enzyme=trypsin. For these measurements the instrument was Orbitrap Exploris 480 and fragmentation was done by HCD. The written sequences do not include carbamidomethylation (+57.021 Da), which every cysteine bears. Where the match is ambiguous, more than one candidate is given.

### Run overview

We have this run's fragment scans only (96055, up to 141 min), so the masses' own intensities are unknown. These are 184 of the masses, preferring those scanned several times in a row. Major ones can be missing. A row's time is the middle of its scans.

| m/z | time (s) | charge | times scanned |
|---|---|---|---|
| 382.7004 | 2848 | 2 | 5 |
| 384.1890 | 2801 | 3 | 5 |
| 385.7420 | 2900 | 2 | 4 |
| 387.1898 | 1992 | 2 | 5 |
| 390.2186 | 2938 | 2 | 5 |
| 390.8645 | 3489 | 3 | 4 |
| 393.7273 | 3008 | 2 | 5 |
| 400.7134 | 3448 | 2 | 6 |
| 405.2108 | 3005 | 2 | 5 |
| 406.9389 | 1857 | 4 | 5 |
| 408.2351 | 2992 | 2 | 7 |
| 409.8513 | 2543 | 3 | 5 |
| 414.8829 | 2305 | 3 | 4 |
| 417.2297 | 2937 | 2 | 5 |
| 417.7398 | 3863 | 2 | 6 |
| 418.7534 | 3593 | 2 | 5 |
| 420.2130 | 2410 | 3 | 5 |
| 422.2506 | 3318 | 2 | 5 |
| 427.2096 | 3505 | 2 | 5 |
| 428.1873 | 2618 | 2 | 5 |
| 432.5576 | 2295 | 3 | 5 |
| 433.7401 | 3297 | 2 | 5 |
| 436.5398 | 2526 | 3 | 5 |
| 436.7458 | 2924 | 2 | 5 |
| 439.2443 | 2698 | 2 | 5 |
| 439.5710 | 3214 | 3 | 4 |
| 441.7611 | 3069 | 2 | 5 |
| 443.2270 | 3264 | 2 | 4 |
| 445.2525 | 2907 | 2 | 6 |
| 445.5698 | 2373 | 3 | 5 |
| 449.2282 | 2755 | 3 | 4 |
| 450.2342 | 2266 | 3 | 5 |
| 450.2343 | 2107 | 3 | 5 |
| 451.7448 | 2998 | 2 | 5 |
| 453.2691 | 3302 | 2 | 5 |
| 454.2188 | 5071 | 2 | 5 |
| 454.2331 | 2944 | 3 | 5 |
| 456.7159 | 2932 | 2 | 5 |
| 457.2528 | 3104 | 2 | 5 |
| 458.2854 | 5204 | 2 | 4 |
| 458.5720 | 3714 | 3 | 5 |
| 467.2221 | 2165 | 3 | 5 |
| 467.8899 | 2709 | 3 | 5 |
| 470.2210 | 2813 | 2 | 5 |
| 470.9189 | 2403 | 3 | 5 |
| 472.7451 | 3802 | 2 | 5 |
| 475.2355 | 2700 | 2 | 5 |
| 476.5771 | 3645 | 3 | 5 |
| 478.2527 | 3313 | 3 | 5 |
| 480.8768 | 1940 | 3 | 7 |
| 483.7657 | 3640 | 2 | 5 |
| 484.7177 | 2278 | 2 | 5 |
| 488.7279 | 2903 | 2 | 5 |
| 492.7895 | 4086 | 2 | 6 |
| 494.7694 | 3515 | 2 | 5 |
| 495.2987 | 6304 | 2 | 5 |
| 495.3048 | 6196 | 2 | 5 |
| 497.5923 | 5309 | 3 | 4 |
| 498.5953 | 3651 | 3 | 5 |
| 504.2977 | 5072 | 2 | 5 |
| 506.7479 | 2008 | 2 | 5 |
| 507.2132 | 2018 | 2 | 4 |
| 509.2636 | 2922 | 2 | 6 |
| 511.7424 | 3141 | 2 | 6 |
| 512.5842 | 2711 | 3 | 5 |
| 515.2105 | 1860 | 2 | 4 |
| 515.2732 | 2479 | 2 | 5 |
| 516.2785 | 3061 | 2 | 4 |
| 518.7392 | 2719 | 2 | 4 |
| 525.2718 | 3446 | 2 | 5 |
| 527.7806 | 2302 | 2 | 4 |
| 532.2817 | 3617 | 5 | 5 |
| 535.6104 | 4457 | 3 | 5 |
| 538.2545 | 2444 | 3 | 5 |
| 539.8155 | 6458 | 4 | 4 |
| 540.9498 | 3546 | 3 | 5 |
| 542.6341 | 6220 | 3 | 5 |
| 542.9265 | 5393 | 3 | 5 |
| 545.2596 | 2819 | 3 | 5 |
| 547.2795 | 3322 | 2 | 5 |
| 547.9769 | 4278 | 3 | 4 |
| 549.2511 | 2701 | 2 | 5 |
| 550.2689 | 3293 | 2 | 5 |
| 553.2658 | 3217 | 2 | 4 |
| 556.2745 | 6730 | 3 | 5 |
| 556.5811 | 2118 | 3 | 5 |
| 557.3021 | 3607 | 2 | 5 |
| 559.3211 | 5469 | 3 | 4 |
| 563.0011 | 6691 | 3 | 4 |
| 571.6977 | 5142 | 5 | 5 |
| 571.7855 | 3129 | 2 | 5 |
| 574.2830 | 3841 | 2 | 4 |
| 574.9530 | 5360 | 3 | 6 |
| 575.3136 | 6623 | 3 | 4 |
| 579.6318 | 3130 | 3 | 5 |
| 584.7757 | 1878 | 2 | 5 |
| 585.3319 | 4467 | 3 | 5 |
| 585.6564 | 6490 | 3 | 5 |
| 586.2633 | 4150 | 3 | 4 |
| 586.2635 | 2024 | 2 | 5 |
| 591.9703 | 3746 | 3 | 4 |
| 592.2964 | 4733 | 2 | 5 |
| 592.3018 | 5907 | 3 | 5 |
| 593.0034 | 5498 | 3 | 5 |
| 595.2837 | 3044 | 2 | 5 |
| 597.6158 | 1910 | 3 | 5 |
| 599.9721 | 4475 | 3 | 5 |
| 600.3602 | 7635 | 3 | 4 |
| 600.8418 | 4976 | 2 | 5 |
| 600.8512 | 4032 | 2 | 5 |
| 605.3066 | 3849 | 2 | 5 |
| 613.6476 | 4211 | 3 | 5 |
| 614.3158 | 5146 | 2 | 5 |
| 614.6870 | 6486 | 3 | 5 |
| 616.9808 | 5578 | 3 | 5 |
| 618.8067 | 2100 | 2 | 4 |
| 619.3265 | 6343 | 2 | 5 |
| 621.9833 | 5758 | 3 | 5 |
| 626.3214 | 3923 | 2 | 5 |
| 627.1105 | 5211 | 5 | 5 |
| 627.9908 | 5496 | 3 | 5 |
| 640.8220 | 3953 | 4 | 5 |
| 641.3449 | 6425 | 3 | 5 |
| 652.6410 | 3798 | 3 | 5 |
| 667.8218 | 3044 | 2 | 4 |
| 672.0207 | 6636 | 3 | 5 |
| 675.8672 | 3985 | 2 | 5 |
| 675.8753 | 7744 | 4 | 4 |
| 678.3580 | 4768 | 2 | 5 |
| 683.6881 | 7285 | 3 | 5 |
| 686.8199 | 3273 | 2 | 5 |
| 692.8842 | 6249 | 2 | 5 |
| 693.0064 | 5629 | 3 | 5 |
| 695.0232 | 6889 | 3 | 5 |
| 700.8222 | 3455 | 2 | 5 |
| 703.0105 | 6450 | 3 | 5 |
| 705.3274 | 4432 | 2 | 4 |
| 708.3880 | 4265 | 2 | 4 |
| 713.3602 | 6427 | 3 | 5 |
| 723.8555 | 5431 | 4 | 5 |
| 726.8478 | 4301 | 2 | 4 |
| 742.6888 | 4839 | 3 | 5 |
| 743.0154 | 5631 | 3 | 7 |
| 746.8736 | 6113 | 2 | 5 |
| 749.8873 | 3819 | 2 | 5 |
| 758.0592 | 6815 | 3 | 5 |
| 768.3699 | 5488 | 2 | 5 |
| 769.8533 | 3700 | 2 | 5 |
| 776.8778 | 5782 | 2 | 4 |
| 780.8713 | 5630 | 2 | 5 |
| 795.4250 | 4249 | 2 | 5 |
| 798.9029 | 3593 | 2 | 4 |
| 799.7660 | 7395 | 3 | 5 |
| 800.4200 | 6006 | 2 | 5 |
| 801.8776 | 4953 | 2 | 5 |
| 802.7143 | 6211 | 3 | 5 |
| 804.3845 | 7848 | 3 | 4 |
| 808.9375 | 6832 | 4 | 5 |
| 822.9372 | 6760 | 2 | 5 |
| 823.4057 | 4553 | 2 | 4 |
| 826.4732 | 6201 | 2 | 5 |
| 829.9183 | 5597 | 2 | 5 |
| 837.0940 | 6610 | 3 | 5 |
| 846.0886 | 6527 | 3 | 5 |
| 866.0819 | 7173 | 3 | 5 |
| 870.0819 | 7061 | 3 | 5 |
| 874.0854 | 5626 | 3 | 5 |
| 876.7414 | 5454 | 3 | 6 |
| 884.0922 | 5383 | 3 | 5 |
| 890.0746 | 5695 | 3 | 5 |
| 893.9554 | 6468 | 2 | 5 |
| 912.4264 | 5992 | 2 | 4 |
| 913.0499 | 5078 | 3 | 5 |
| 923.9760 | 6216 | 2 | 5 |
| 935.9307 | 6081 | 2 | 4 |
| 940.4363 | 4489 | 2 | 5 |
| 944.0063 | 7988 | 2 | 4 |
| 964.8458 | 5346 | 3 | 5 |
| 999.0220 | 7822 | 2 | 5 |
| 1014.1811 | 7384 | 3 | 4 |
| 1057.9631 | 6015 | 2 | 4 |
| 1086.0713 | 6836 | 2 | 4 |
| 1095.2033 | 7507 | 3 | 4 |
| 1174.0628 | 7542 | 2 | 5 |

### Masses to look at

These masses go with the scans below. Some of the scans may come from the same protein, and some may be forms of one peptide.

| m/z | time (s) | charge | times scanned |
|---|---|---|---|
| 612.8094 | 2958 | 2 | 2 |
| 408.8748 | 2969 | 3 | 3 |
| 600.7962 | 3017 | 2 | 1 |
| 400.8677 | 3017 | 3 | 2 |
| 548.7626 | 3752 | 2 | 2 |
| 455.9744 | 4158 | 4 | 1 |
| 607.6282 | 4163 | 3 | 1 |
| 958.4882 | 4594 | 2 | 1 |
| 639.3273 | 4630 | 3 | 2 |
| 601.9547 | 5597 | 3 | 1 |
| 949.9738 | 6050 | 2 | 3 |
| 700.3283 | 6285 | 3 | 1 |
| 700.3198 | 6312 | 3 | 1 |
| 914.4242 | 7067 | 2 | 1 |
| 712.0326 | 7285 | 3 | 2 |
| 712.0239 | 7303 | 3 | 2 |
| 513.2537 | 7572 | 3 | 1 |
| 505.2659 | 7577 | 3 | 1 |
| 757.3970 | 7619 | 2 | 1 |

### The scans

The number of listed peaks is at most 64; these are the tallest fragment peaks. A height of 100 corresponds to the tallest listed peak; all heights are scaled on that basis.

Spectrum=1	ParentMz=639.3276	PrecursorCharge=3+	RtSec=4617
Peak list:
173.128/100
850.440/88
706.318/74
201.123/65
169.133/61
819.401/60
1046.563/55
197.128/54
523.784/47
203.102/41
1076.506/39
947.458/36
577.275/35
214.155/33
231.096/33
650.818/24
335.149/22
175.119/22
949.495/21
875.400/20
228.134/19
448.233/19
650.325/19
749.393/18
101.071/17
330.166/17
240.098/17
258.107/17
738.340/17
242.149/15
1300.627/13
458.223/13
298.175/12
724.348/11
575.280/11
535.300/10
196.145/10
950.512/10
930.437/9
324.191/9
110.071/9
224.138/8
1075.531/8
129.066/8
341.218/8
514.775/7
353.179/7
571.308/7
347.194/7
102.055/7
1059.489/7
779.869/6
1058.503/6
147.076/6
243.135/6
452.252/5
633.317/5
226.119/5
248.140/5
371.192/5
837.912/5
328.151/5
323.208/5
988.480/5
Possible peptides:
  QIVQFPQSIHYSSPER (prob. 0.99)
Assignments: 101.071: a1, 102.055: immonium E, 110.071: immonium H, 175.119: y1, 214.155: a2, 224.138: b2-H2O, 242.149: b2, 323.208: b3-H2O, 324.191: b3-NH3, 341.218: b3, 452.252: b4-NH3, 575.280: y5, 633.317: parent-H2O 3+, 650.818: y11 2+, 724.348: y12 2+, 738.340: y6, 779.869: y13-NH3 2+, 837.912: y14 2+, 875.400: y7, 988.480: y8, 1058.503: y9-NH3, 1300.627: y11
Probably mixed in: SLEQLEEICR [z=2] - 201.123: b2, 330.166: b3, 335.149: y2, 448.233: y3, 458.223: b4, 571.308: b5, 577.275: y4, 706.318: y5, 819.401: y6, 947.458: y7, 1076.506: y8

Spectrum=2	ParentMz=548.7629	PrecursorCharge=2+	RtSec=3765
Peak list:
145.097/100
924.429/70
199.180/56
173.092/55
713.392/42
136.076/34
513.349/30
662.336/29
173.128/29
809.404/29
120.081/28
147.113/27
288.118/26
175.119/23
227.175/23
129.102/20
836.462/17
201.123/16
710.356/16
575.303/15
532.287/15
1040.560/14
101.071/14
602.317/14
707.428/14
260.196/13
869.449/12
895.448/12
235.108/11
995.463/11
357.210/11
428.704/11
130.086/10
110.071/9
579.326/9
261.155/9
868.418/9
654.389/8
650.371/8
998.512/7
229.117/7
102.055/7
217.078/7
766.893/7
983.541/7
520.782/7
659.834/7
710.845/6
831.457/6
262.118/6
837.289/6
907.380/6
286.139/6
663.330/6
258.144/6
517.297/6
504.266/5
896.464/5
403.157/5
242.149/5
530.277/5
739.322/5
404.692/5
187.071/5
Possible peptides:
  TADFSADELK (prob. 0.99)
Assignments: 102.055: immonium E, 120.081: immonium F, 129.102: y1-H2O, 130.086: y1-NH3, 145.097: a2, 147.113: y1, 173.092: b2, 260.196: y2, 288.118: b3, 504.266: y4, 575.303: y5, 662.336: y6, 809.404: y7, 924.429: y8, 995.463: y9
Probably mixed in: ILTDYGFEGHPLRK [z=3] - 227.175: b2, 513.349: y4, 663.330: b6, 707.428: y6, 983.541: y8, 1040.560: y9

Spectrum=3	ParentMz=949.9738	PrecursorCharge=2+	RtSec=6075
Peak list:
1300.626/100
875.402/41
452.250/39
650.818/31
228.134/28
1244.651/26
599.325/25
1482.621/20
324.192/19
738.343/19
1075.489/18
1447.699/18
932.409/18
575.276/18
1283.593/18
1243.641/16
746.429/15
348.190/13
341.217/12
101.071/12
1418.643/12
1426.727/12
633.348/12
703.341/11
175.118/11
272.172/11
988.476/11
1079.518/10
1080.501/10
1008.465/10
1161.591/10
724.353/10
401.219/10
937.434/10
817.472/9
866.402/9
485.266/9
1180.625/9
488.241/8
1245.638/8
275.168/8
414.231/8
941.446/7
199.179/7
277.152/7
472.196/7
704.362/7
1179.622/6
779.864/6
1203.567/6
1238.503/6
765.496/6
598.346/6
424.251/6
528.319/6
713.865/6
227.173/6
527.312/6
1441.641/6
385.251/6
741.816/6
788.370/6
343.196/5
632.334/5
Relative to scan 1, the neutral mass is about 17.03 Da lighter. The peaks in common include scan 1's y1, y5, y6, y7, y8, y11, y11 2+ and y12 2+. Moved by the same mass: that scan's b3 to 324.192.
Possible peptides:
  (pyro)-QIVQFPQSIHYSSPER (prob. 0.99)
Assignments: 101.071: immonium Q, 175.118: y1, 228.134: internal VQ, 324.192: b3, 341.217: internal IVQ, 401.219: y3, 452.250: b4, 488.241: y4, 575.276: y5, 599.325: b5, 650.818: y11 2+, 724.353: y12 2+, 738.343: y6, 779.864: y13-NH3 2+, 788.370: y13 2+, 875.402: y7, 941.446: parent-NH3 2+, 988.476: y8, 1161.591: b10, 1203.567: y10, 1283.593: y11-NH3, 1300.626: y11, 1447.699: y12

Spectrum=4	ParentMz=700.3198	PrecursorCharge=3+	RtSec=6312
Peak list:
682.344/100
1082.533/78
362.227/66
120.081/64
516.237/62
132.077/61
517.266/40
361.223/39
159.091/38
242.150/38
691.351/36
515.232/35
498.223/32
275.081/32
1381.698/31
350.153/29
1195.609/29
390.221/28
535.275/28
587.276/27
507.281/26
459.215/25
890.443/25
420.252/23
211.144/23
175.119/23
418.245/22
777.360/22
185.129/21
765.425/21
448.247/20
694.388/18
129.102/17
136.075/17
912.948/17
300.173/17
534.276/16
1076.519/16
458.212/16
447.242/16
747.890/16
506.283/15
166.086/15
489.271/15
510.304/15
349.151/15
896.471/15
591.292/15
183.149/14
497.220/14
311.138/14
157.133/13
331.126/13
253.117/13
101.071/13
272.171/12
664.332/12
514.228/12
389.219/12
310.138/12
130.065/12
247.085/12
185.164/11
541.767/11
Possible peptides:
  NCGDSAIWLGEMAYLKDR (prob. 0.90)
Assignments: 136.075: immonium Y, 159.091: immonium W, 175.119: y1, 247.085: a2, 275.081: b2, 331.126: internal GDSA, 418.245: y3, 541.767: y9 2+, 682.344: y11-H2O 2+, 691.351: y11 2+, 694.388: y5, 747.890: y12 2+, 765.425: y6, 896.471: y7, 912.948: y16 2+, 1082.533: y9, 1195.609: y10, 1381.698: y11
Probably mixed in: IPLWLADTPM(ox)AR [z=2] - 211.144: b2, 510.304: b4, 591.292: y5, 777.360: y7, 890.443: y8, 1076.519: y9

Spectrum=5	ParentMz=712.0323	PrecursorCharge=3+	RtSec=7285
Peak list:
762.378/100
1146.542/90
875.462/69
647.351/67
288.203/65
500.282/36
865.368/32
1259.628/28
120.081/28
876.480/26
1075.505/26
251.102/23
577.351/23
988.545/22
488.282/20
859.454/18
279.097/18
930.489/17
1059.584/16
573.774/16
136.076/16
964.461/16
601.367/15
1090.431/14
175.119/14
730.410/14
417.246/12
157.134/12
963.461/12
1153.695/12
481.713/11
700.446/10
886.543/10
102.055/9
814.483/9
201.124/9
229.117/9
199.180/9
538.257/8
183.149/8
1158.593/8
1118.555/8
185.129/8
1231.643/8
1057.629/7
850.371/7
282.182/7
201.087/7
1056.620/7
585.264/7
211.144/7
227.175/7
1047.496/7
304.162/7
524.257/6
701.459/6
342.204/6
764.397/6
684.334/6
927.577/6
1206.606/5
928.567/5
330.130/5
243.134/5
Possible peptides:
  DYVSRDEPLAILDFPDIR (prob. 0.99)
Assignments: 102.055: immonium E, 120.081: immonium F, 136.076: immonium Y, 157.134: internal LA-CO, 175.119: y1, 183.149: internal PL-CO, 185.129: internal LA, 199.180: internal IL-CO, 201.124: internal LD-CO, 211.144: internal PL, 227.175: internal IL, 229.117: internal LD, 251.102: a2, 279.097: b2, 282.182: internal PLA, 288.203: y2, 342.204: internal ILD, 481.713: b8 2+, 500.282: y4, 538.257: b9 2+, 573.774: b10 2+, 647.351: y5, 762.378: y6, 865.368: b7, 875.462: y7, 988.545: y8, 1059.584: y9, 1075.505: b9, 1118.555: a10, 1146.542: b10, 1259.628: b11
Probably mixed in: YYGGCQFVDIAEELAIER [z=3] - 304.162: y2, 417.246: y3, 488.282: y4, 601.367: y5, 730.410: y6, 859.454: y7, 930.489: y8, 1090.431: b9, 1158.593: y10

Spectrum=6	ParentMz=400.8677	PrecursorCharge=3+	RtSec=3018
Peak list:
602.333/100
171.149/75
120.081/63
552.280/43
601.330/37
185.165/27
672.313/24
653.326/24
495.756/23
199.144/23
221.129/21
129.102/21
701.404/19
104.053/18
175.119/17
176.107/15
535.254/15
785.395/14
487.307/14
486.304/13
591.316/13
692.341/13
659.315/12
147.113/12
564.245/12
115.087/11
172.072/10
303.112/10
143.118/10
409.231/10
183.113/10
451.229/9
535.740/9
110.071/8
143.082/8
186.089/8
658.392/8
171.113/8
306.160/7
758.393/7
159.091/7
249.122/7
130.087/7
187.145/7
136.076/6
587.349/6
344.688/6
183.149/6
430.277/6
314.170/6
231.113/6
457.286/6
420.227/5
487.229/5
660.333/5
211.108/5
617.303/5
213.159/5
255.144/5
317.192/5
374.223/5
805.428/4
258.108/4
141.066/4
Possible peptides:
  LNGMIHDCLK (prob. 0.90)
Assignments: 104.053: immonium M, 110.071: immonium H, 129.102: y1-H2O, 130.087: y1-NH3, 147.113: y1, 211.108: b2-NH3, 420.227: y3, 487.229: y8 2+, 535.254: y4, 535.740: y9-NH3 2+, 672.313: y5, 785.395: y6

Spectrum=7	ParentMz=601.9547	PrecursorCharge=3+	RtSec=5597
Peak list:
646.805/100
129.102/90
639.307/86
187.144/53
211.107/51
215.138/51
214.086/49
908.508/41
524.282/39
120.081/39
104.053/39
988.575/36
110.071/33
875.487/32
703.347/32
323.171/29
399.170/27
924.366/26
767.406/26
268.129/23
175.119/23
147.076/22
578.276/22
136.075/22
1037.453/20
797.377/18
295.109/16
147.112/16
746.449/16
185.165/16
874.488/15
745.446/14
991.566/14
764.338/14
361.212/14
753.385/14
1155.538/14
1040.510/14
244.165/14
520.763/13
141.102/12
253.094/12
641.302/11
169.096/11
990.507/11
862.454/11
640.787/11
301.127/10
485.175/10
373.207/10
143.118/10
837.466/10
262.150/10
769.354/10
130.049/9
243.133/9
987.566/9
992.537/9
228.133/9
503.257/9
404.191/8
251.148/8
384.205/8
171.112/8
Possible peptides:
  LN(-nh3)GMIHDCLKDYVSR (prob. 0.75)
Assignments: 104.053: immonium M, 110.071: immonium H, 136.075: immonium Y, 175.119: y1, 211.107: b2, 251.148: internal IH, 253.094: internal HD, 262.150: y2, 268.129: b3, 384.205: y6 2+, 399.170: b4, 520.763: y8 2+, 524.282: y4, 578.276: y9 2+, 639.307: y5, 640.787: b11 2+, 646.805: y10 2+, 703.347: y11 2+, 764.338: b7, 767.406: y6, 797.377: y13 2+, 924.366: b8, 1037.453: b9, 1040.510: y8, 1155.538: y9

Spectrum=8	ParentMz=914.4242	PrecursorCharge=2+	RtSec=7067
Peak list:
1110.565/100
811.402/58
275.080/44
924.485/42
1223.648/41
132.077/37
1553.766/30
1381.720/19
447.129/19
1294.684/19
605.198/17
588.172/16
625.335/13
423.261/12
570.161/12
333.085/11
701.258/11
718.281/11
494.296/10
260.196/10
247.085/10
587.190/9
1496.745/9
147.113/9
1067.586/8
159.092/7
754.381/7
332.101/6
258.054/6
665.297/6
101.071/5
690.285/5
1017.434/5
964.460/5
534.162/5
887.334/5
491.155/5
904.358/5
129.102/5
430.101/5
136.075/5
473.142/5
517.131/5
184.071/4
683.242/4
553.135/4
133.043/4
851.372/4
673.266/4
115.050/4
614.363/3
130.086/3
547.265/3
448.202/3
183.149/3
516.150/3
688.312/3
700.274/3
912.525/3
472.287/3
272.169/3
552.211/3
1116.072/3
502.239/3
Possible peptides:
  NCGDSAIWLGEMAYLK (prob. 0.99)
Assignments: 129.102: y1-H2O, 130.086: y1-NH3, 133.043: immonium C(cam), 136.075: immonium Y, 147.113: y1, 159.092: immonium W, 247.085: a2, 258.054: b2-NH3, 260.196: y2, 275.080: b2, 332.101: b3, 333.085: internal CGD, 423.261: y3, 430.101: b4-NH3, 447.129: b4, 494.296: y4, 516.150: b5-H2O, 517.131: b5-NH3, 534.162: b5, 587.190: b6-H2O, 588.172: b6-NH3, 605.198: b6, 625.335: y5, 690.285: a7, 700.274: b7-H2O, 701.258: b7-NH3, 718.281: b7, 754.381: y6, 811.402: y7, 887.334: b8-NH3, 904.358: b8, 924.485: y8, 1110.565: y9, 1223.648: y10, 1294.684: y11, 1381.720: y12, 1496.745: y13, 1553.766: y14

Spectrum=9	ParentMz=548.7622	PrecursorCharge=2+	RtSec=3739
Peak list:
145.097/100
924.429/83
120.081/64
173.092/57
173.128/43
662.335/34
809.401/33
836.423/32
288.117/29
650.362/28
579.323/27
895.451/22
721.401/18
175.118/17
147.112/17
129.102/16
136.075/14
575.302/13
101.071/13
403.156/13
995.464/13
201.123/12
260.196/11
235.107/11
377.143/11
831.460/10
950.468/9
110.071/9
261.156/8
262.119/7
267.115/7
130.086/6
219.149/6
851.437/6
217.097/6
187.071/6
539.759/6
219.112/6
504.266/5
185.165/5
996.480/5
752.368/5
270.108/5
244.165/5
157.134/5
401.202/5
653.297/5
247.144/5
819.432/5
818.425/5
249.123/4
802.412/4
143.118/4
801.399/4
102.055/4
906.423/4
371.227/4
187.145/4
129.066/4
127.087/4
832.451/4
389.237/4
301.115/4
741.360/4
Same precursor as scan 2 and at about the same time. The peaks in common include scan 2's y1, y2, y4, y5, y6, y7, y8 and y9.
Possible peptides:
  TADFSADELK (prob. 0.99)
Assignments: 102.055: immonium E, 120.081: immonium F, 129.102: y1-H2O, 130.086: y1-NH3, 145.097: a2, 147.112: y1, 173.092: b2, 187.071: internal AD, 217.097: internal FS-H2O, 235.107: internal FS, 260.196: y2, 270.108: b3-H2O, 288.117: b3, 371.227: y3-H2O, 389.237: y3, 504.266: y4, 539.759: parent-H2O 2+, 575.302: y5, 662.335: y6, 809.401: y7, 906.423: y8-H2O, 924.429: y8, 995.464: y9
Probably mixed in: FNDAAGALYR [z=2] - 175.118: y1, 262.119: b2, 377.143: b3, 579.323: y5, 650.362: y6, 721.401: y7, 836.423: y8, 950.468: y9

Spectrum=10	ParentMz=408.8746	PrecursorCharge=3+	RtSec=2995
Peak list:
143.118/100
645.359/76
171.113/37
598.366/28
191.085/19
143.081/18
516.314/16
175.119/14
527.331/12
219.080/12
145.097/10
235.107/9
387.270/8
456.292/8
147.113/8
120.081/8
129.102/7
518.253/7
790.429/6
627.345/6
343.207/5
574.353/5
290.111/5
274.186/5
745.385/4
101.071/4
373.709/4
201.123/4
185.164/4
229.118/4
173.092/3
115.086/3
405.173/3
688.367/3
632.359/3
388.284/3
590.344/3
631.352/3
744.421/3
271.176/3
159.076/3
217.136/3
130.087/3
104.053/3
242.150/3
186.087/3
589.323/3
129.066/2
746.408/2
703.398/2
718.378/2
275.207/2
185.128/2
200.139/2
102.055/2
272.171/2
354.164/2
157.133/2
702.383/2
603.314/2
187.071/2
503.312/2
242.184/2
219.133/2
Against scan 2, this peptide measures about 128.09 Da heavier. The peaks in common include scan 2's b2 and y1. Shifted by that mass: that scan's y4 to 632.359 (y5 here), y5 to 703.398 (y6 here), y6 to 790.429 (y7 here).
Possible peptides:
  TADFSADELKK (prob. 0.90)
Assignments: 102.055: immonium E, 120.081: immonium F, 129.102: y1-H2O, 130.087: y1-NH3, 145.097: a2, 147.113: y1, 173.092: b2, 275.207: y2, 518.253: y9-NH3 2+, 632.359: y5, 703.398: y6, 790.429: y7

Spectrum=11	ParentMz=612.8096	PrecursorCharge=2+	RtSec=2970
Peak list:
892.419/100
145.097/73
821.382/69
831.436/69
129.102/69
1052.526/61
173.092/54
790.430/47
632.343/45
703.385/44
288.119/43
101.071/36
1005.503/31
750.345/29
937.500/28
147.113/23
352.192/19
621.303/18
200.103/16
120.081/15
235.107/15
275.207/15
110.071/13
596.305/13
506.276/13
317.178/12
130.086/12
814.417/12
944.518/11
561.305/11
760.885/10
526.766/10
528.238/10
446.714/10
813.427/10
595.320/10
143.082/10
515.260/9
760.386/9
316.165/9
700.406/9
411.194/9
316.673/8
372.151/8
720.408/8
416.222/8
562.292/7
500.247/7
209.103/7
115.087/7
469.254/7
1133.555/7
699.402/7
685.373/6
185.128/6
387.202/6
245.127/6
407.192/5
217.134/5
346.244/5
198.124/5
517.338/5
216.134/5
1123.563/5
The same neutral mass as scan 10, at another charge and at about the same time. Shared peaks include that scan's b2, y1, y2 and y7.
Possible peptides:
  TADFSADELKK (prob. 0.99)
Assignments: 120.081: immonium F, 129.102: y1-H2O, 130.086: y1-NH3, 145.097: a2, 147.113: y1, 173.092: b2, 275.207: y2, 288.119: b3, 387.202: y7-NH3 2+, 469.254: y8 2+, 517.338: y4, 526.766: y9 2+, 790.430: y7, 937.500: y8, 1052.526: y9, 1123.563: y10
Probably mixed in: KSTPFAAQIAAEDCAKK [z=3] - 216.134: b2, 346.244: y3, 506.276: y4, 561.305: b5, 621.303: y5, 632.343: b6, 750.345: y6, 821.382: y7, 831.436: b8, 892.419: y8, 944.518: b9, 1005.503: y9, 1133.555: y10

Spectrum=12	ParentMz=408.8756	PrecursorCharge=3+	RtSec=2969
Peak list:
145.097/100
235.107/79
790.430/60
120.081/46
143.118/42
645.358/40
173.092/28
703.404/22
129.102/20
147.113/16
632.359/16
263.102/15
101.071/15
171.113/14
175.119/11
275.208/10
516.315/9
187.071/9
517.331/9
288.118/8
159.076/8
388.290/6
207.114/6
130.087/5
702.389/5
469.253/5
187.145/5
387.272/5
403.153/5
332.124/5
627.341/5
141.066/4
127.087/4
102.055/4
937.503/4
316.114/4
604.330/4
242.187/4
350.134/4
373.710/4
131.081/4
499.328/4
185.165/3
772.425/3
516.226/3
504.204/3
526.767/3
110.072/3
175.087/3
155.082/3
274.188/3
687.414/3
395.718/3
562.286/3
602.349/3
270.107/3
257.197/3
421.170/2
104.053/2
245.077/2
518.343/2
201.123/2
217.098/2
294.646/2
The same neutral mass as scan 11, at another charge and at about the same time. Shared peaks include that scan's b3, y1, y2, y4, y7, y8, y8 2+ and y9 2+.
Possible peptides:
  TADFSADELKK (prob. 0.99)
Assignments: 102.055: immonium E, 120.081: immonium F, 129.102: y1-H2O, 130.087: y1-NH3, 131.081: internal SA-CO, 141.066: internal SA-H2O, 145.097: a2, 147.113: y1, 155.082: b2-H2O, 159.076: internal SA, 173.092: b2, 187.071: internal AD, 207.114: internal FS-CO, 217.098: internal FS-H2O, 235.107: internal FS, 242.187: internal LK, 245.077: internal DE, 257.197: y2-H2O, 263.102: internal DF, 270.107: b3-H2O, 275.208: y2, 288.118: b3, 316.114: internal ADE, 332.124: internal DFS-H2O, 350.134: internal DFS, 388.290: y3, 395.718: y7 2+, 421.170: internal ADFS, 469.253: y8 2+, 499.328: y4-H2O, 504.204: b5-H2O, 517.331: y4, 526.767: y9 2+, 562.286: y10 2+, 632.359: y5, 703.404: y6, 772.425: y7-H2O, 790.430: y7, 937.503: y8

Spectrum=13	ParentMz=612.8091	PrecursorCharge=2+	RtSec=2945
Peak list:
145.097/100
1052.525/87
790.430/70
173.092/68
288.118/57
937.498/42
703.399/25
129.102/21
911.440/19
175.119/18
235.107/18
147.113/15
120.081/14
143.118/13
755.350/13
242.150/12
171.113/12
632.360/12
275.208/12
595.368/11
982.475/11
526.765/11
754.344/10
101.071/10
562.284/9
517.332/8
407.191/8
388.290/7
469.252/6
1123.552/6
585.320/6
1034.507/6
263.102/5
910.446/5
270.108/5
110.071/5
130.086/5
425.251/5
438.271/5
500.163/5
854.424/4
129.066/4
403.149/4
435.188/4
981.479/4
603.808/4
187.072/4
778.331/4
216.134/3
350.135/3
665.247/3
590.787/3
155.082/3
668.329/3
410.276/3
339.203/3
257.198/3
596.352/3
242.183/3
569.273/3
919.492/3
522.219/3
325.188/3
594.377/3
Same precursor as scan 11 and at about the same time. The peaks in common include that scan's y2, y4, y7, y8, y8 2+, y9, y9 2+ and y10.
Possible peptides:
  TADFSADELKK (prob. 0.99)
Assignments: 120.081: immonium F, 129.102: y1-H2O, 130.086: y1-NH3, 145.097: a2, 147.113: y1, 155.082: b2-H2O, 173.092: b2, 187.072: internal AD, 235.107: internal FS, 257.198: y2-H2O, 263.102: internal DF, 270.108: b3-H2O, 275.208: y2, 288.118: b3, 350.135: internal DFS, 388.290: y3, 403.149: internal SADE, 407.191: a4, 435.188: b4, 469.252: y8 2+, 517.332: y4, 522.219: b5, 526.765: y9 2+, 562.284: y10 2+, 603.808: parent-H2O 2+, 632.360: y5, 703.399: y6, 790.430: y7, 919.492: y8-H2O, 937.498: y8, 1034.507: y9-H2O, 1052.525: y9, 1123.552: y10

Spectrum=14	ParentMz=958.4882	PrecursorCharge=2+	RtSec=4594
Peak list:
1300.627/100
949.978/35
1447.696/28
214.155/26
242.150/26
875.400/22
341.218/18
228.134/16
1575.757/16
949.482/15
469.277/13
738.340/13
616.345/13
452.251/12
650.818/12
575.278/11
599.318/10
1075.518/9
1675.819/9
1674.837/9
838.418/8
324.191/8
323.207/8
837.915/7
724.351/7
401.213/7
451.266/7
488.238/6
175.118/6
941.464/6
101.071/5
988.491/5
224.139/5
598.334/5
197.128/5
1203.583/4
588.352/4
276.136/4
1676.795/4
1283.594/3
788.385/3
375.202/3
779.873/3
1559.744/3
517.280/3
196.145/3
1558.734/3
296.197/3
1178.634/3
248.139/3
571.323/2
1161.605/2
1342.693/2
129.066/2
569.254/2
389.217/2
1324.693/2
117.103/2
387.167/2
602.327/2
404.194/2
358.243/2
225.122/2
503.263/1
Same neutral mass as scan 1, in a different charge state and at about the same time. Shared peaks include that scan's y5, y6, y7, y8, y11, y11 2+, y12 2+ and y14 2+.
Possible peptides:
  QIVQFPQSIHYSSPER (prob. 0.99)
Assignments: 101.071: a1, 175.118: y1, 214.155: a2, 224.139: b2-H2O, 225.122: b2-NH3, 228.134: internal VQ, 242.150: b2, 248.139: internal QF-CO, 276.136: internal QF, 323.207: b3-H2O, 324.191: b3-NH3, 341.218: b3, 375.202: internal VQF, 401.213: y3, 451.266: b4-H2O, 452.251: b4-NH3, 469.277: b4, 575.278: y5, 588.352: a5, 598.334: b5-H2O, 599.318: b5-NH3, 616.345: b5, 650.818: y11 2+, 724.351: y12 2+, 738.340: y6, 779.873: y13-NH3 2+, 788.385: y13 2+, 837.915: y14 2+, 838.418: y14 2+ isotope, 875.400: y7, 949.482: parent-H2O 2+, 949.978: parent-NH3 2+, 988.491: y8, 1075.518: y9, 1161.605: b10-NH3, 1178.634: b10, 1203.583: y10, 1283.594: y11-NH3, 1300.627: y11, 1447.696: y12, 1558.734: y13-NH3, 1559.744: y13-NH3 isotope, 1575.757: y13, 1674.837: y14

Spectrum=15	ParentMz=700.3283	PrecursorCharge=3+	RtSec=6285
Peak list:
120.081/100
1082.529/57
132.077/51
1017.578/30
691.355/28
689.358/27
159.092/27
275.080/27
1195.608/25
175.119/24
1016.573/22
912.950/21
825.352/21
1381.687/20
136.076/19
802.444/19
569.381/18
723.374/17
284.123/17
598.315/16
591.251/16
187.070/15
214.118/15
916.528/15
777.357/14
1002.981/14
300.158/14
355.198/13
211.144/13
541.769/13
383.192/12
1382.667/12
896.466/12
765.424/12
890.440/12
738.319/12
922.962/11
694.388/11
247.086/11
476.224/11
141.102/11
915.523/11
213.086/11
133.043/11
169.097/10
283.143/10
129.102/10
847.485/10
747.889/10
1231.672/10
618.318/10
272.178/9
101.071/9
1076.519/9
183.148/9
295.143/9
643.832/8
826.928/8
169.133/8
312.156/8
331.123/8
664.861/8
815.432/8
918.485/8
The same precursor as scan 4 and at about the same time. Recurring here: scan 4's y7, y9, y9 2+, y10, y11, y11 2+, y12 2+ and y16 2+.
Possible peptides:
  NCGDSAIWLGEMAYLKDR (prob. 0.99)
Assignments: 133.043: immonium C(cam), 136.076: immonium Y, 159.092: immonium W, 175.119: y1, 247.086: a2, 275.080: b2, 300.158: internal LGE, 331.123: internal GDSA, 541.769: y9 2+, 598.315: y10 2+, 691.355: y11 2+, 694.388: y5, 747.889: y12 2+, 765.424: y6, 826.928: y14 2+, 896.466: y7, 912.950: y16 2+, 1082.529: y9, 1195.608: y10, 1381.687: y11
Probably mixed in: APDVTLLAQLSDR [z=2] - 169.097: b2, 284.123: b3, 383.192: b4, 618.318: y5, 689.358: y6, 802.444: y7, 915.523: y8, 1016.573: y9

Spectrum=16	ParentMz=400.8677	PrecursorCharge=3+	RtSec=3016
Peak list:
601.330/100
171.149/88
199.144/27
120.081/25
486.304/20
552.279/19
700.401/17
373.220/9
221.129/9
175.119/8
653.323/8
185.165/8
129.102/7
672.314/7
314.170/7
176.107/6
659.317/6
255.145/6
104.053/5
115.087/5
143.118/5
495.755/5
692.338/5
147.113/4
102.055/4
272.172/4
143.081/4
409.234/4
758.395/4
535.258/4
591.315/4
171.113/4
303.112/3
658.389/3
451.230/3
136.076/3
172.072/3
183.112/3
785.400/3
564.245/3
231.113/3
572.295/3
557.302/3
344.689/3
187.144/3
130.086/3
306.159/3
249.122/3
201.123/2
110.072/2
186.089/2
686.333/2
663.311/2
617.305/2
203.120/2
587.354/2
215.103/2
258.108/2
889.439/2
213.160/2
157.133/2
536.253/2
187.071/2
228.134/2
Same precursor as scan 6 and at about the same time. Shared peaks include scan 6's y1, y4, y5 and y6.
Possible peptides:
  LNGMIHDCLK (prob. 0.90)
Assignments: 104.053: immonium M, 110.072: immonium H, 129.102: y1-H2O, 130.086: y1-NH3, 147.113: y1, 228.134: b2, 535.258: y4, 672.314: y5, 785.400: y6
Probably mixed in: VAAAMVSYPHR [z=3] - 171.113: b2, 175.119: y1, 409.234: y3, 572.295: y4, 758.395: y6, 889.439: y7

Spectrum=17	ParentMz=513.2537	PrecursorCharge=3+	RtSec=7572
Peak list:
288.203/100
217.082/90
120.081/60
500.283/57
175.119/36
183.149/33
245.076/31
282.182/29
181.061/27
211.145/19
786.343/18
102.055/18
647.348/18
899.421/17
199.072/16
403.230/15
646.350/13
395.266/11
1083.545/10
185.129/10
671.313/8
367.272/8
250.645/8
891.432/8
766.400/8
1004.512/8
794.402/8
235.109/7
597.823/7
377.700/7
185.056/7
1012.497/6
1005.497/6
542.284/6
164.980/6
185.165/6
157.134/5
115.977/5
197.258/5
Against scan 5, this peptide measures about 596.34 Da lighter. The peaks in common include scan 5's y1, y2, y4 and y5.
Possible peptides:
  DEPLAILDFPDIR with an aluminium ion in place of three protons (+23.958 Da); the site is not settled (prob. 0.90)
Assignments: 102.055: immonium E, 120.081: immonium F, 157.134: internal LA-CO, 175.119: y1, 183.149: internal PL-CO, 185.129: internal LA, 211.145: internal PL, 217.082: a2, 245.076: b2, 250.645: y4 2+, 282.182: internal PLA, 288.203: y2, 395.266: internal PLAI, 403.230: y3, 500.283: y4, 647.348: y5, 786.343: y6, 899.421: y7, 1012.497: y8, 1083.545: y9

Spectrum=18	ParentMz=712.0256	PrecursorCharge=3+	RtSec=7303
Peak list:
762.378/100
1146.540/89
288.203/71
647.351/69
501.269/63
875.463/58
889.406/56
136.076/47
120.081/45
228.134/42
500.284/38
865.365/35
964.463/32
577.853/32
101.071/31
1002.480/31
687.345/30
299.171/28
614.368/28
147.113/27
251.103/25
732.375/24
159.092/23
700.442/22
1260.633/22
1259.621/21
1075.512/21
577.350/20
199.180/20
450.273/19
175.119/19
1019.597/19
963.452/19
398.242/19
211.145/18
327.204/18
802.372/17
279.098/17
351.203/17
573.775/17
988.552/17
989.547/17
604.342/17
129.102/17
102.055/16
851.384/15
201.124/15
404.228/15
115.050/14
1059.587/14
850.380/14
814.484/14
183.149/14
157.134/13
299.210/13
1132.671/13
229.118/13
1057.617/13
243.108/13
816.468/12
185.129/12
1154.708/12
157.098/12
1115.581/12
Same precursor as scan 5 and at about the same time. Recurring here: that scan's y1, y2, y4, y5, y6, y7, y8 and y9.
Possible peptides:
  DYVSRDEPLAILDFPDIR (prob. 0.90)
Assignments: 102.055: immonium E, 120.081: immonium F, 136.076: immonium Y, 157.134: internal LA-CO, 175.119: y1, 183.149: internal PL-CO, 185.129: internal LA, 201.124: internal LD-CO, 211.145: internal PL, 229.118: internal LD, 251.103: a2, 279.098: b2, 288.203: y2, 500.284: y4, 573.775: b10 2+, 647.351: y5, 762.378: y6, 865.365: b7, 875.463: y7, 988.552: y8, 989.547: y8 isotope, 1059.587: y9, 1075.512: b9, 1146.540: b10, 1259.621: b11, 1260.633: b11 isotope

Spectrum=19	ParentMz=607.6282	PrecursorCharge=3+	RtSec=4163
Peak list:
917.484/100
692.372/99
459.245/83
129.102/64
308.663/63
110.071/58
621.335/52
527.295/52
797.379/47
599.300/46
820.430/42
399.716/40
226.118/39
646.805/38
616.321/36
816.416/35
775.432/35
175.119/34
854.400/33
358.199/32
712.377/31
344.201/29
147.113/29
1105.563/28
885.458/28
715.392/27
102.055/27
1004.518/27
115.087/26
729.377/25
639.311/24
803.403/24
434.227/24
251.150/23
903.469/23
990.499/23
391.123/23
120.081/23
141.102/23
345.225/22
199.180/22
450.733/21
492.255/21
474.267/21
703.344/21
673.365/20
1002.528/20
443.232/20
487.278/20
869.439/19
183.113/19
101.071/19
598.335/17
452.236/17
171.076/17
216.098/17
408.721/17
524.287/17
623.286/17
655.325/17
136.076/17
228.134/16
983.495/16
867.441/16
Possible peptides:
  LNGMIHDCLKDYVSR (prob. 0.99)
Assignments: 110.071: immonium H, 136.076: immonium Y, 175.119: y1, 228.134: b2, 524.287: y4, 639.311: y5, 646.805: y10 2+, 703.344: y11 2+, 797.379: y13 2+, 854.400: y14 2+
Probably mixed in: HLVHEVTSPQAFEGLR [z=3] - 251.150: b2, 345.225: y3, 474.267: y4, 487.278: b4, 616.321: b5, 621.335: y5, 692.372: y6, 715.392: b6, 820.430: y7, 903.469: b8, 917.484: y8, 1004.518: y9, 1105.563: y10

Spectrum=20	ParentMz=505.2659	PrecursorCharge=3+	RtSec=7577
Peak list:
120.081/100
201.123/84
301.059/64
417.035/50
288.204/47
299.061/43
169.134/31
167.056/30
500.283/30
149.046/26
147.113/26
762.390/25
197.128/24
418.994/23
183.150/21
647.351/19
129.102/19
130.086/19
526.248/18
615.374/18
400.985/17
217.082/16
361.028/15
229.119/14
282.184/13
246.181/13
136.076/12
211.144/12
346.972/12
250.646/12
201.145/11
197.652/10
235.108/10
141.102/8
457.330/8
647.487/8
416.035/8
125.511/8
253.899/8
Against scan 17, this peptide measures about 23.96 Da lighter. Recurring here: scan 17's y2, y4, y4 2+ and y5.
Possible peptides:
  DEPLAILDFPDIR (prob. 0.90)
Assignments: 120.081: immonium F, 217.082: a2, 250.646: y4 2+, 282.184: internal PLA, 288.204: y2, 500.283: y4, 526.248: b5, 647.351: y5

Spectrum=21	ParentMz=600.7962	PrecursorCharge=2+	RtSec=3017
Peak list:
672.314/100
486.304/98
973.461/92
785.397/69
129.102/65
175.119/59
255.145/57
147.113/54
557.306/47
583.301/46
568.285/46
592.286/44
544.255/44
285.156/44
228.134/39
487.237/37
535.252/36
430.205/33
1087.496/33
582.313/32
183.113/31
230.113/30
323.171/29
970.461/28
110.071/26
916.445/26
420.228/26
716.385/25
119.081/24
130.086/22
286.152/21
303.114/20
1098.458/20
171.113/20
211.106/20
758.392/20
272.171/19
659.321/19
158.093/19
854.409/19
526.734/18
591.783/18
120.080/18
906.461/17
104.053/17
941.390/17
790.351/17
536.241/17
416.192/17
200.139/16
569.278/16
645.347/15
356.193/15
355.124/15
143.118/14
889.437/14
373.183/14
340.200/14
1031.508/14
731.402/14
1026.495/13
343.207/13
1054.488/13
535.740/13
Same neutral mass as scan 6, in a different charge state and at about the same time. The peaks in common include scan 6's y1, y3, y4, y5, y6 and y8 2+.
Possible peptides:
  LNGMIHDCLK (prob. 0.99)
Assignments: 104.053: immonium M, 110.071: immonium H, 129.102: y1-H2O, 130.086: y1-NH3, 147.113: y1, 200.139: a2, 211.106: b2-NH3, 228.134: b2, 285.156: b3, 303.114: internal NGM, 416.192: b4, 420.228: y3, 487.237: y8 2+, 535.252: y4, 535.740: y9-NH3 2+, 536.241: y9-NH3 2+ isotope, 544.255: y9 2+, 592.286: parent-NH3 2+, 672.314: y5, 785.397: y6, 916.445: y7, 941.390: b8, 973.461: y8, 1054.488: b9, 1087.496: y9

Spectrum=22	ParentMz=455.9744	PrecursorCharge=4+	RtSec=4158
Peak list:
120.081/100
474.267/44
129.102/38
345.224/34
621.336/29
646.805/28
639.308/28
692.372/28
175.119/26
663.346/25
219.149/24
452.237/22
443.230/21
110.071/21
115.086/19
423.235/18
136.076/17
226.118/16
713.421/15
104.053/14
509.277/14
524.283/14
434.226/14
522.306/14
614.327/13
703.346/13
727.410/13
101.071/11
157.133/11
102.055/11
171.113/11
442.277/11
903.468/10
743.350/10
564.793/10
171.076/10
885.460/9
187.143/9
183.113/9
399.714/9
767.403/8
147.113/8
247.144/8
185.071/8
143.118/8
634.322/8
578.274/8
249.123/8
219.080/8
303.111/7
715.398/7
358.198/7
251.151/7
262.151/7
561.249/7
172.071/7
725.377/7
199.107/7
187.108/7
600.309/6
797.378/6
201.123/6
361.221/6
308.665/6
The same neutral mass as scan 19, in a different charge state and at about the same time. Recurring here: that scan's y1, y4, y5, y10 2+, y11 2+ and y13 2+.
Possible peptides:
  LNGMIHDCLKDYVSR (prob. 0.99)
Assignments: 104.053: immonium M, 110.071: immonium H, 136.076: immonium Y, 175.119: y1, 262.151: y2, 303.111: internal NGM, 361.221: y3, 524.283: y4, 578.274: y9 2+, 639.308: y5, 646.805: y10 2+, 703.346: y11 2+, 767.403: y6, 797.378: y13 2+
Probably mixed in: HLVHEVTSPQAFEGLR [z=4] - 251.151: b2, 345.224: y3, 474.267: y4, 621.336: y5, 692.372: y6, 903.468: b8

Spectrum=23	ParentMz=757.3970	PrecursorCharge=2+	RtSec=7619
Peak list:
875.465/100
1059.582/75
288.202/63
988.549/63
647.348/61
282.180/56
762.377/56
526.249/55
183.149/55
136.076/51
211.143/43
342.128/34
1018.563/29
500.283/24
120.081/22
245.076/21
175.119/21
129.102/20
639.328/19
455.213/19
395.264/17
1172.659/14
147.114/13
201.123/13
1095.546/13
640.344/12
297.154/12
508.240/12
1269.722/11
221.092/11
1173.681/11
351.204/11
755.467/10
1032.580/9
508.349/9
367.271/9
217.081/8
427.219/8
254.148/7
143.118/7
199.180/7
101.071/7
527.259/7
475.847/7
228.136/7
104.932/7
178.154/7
Same neutral mass as scan 20, at another charge. Shared peaks include scan 20's b5, y2, y4 and y5.
Possible peptides:
  DEPLAILDFPDIR (prob. 0.99)
Assignments: 120.081: immonium F, 175.119: y1, 183.149: internal PL-CO, 211.143: internal PL, 217.081: a2, 245.076: b2, 282.180: internal PLA, 288.202: y2, 342.128: b3, 395.264: internal PLAI, 427.219: a4, 455.213: b4, 500.283: y4, 508.240: b5-H2O, 508.349: internal PLAIL, 526.249: b5, 639.328: b6, 647.348: y5, 762.377: y6, 875.465: y7, 988.549: y8, 1059.582: y9, 1172.659: y10, 1269.722: y11

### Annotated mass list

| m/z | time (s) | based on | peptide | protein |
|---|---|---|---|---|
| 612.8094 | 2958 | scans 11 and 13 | TADFSADELKK | pssK |
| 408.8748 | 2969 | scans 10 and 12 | TADFSADELKK | pssK |
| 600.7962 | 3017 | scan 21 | LNGMIHDCLK | pssK |
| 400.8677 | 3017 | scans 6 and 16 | LNGMIHDCLK | pssK |
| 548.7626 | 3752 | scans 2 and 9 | TADFSADELK | pssK |
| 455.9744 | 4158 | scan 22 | LNGMIHDCLKDYVSR | pssK |
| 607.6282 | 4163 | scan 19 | LNGMIHDCLKDYVSR | pssK |
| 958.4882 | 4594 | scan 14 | QIVQFPQSIHYSSPER | pssK |
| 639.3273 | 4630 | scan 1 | QIVQFPQSIHYSSPER | pssK |
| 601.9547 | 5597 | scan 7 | LN(-nh3)GMIHDCLKDYVSR (uncertain) | pssK, if the peptide is right |
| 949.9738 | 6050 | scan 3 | (pyro)-QIVQFPQSIHYSSPER | pssK |
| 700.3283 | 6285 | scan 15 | NCGDSAIWLGEMAYLKDR | pssK |
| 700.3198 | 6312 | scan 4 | NCGDSAIWLGEMAYLKDR | pssK |
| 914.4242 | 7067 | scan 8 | NCGDSAIWLGEMAYLK | pssK |
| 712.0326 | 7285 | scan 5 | DYVSRDEPLAILDFPDIR | pssK |
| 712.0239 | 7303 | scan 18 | DYVSRDEPLAILDFPDIR | pssK |
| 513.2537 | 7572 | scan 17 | DEPLAILDFPDIR + an aluminium ion in place of three protons (+23.958 Da) (site open) | pssK |
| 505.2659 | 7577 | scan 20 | DEPLAILDFPDIR | pssK |
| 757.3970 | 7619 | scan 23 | DEPLAILDFPDIR | pssK |

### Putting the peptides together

- Scans 1, 2, 3, 4, 5, 6, 8, 9, 10, 11, 12, 13, 14, 15, 16, 17, 18, 19, 20, 21, 22 and 23: 9 peptides of Polysaccharide polymerisation protein (pssK, Q1MD42, Rhizobium johnstonii). These scans cover residues 13-58, 69-79 and 116-131 of its 334 residues. Scan 7 may belong here too.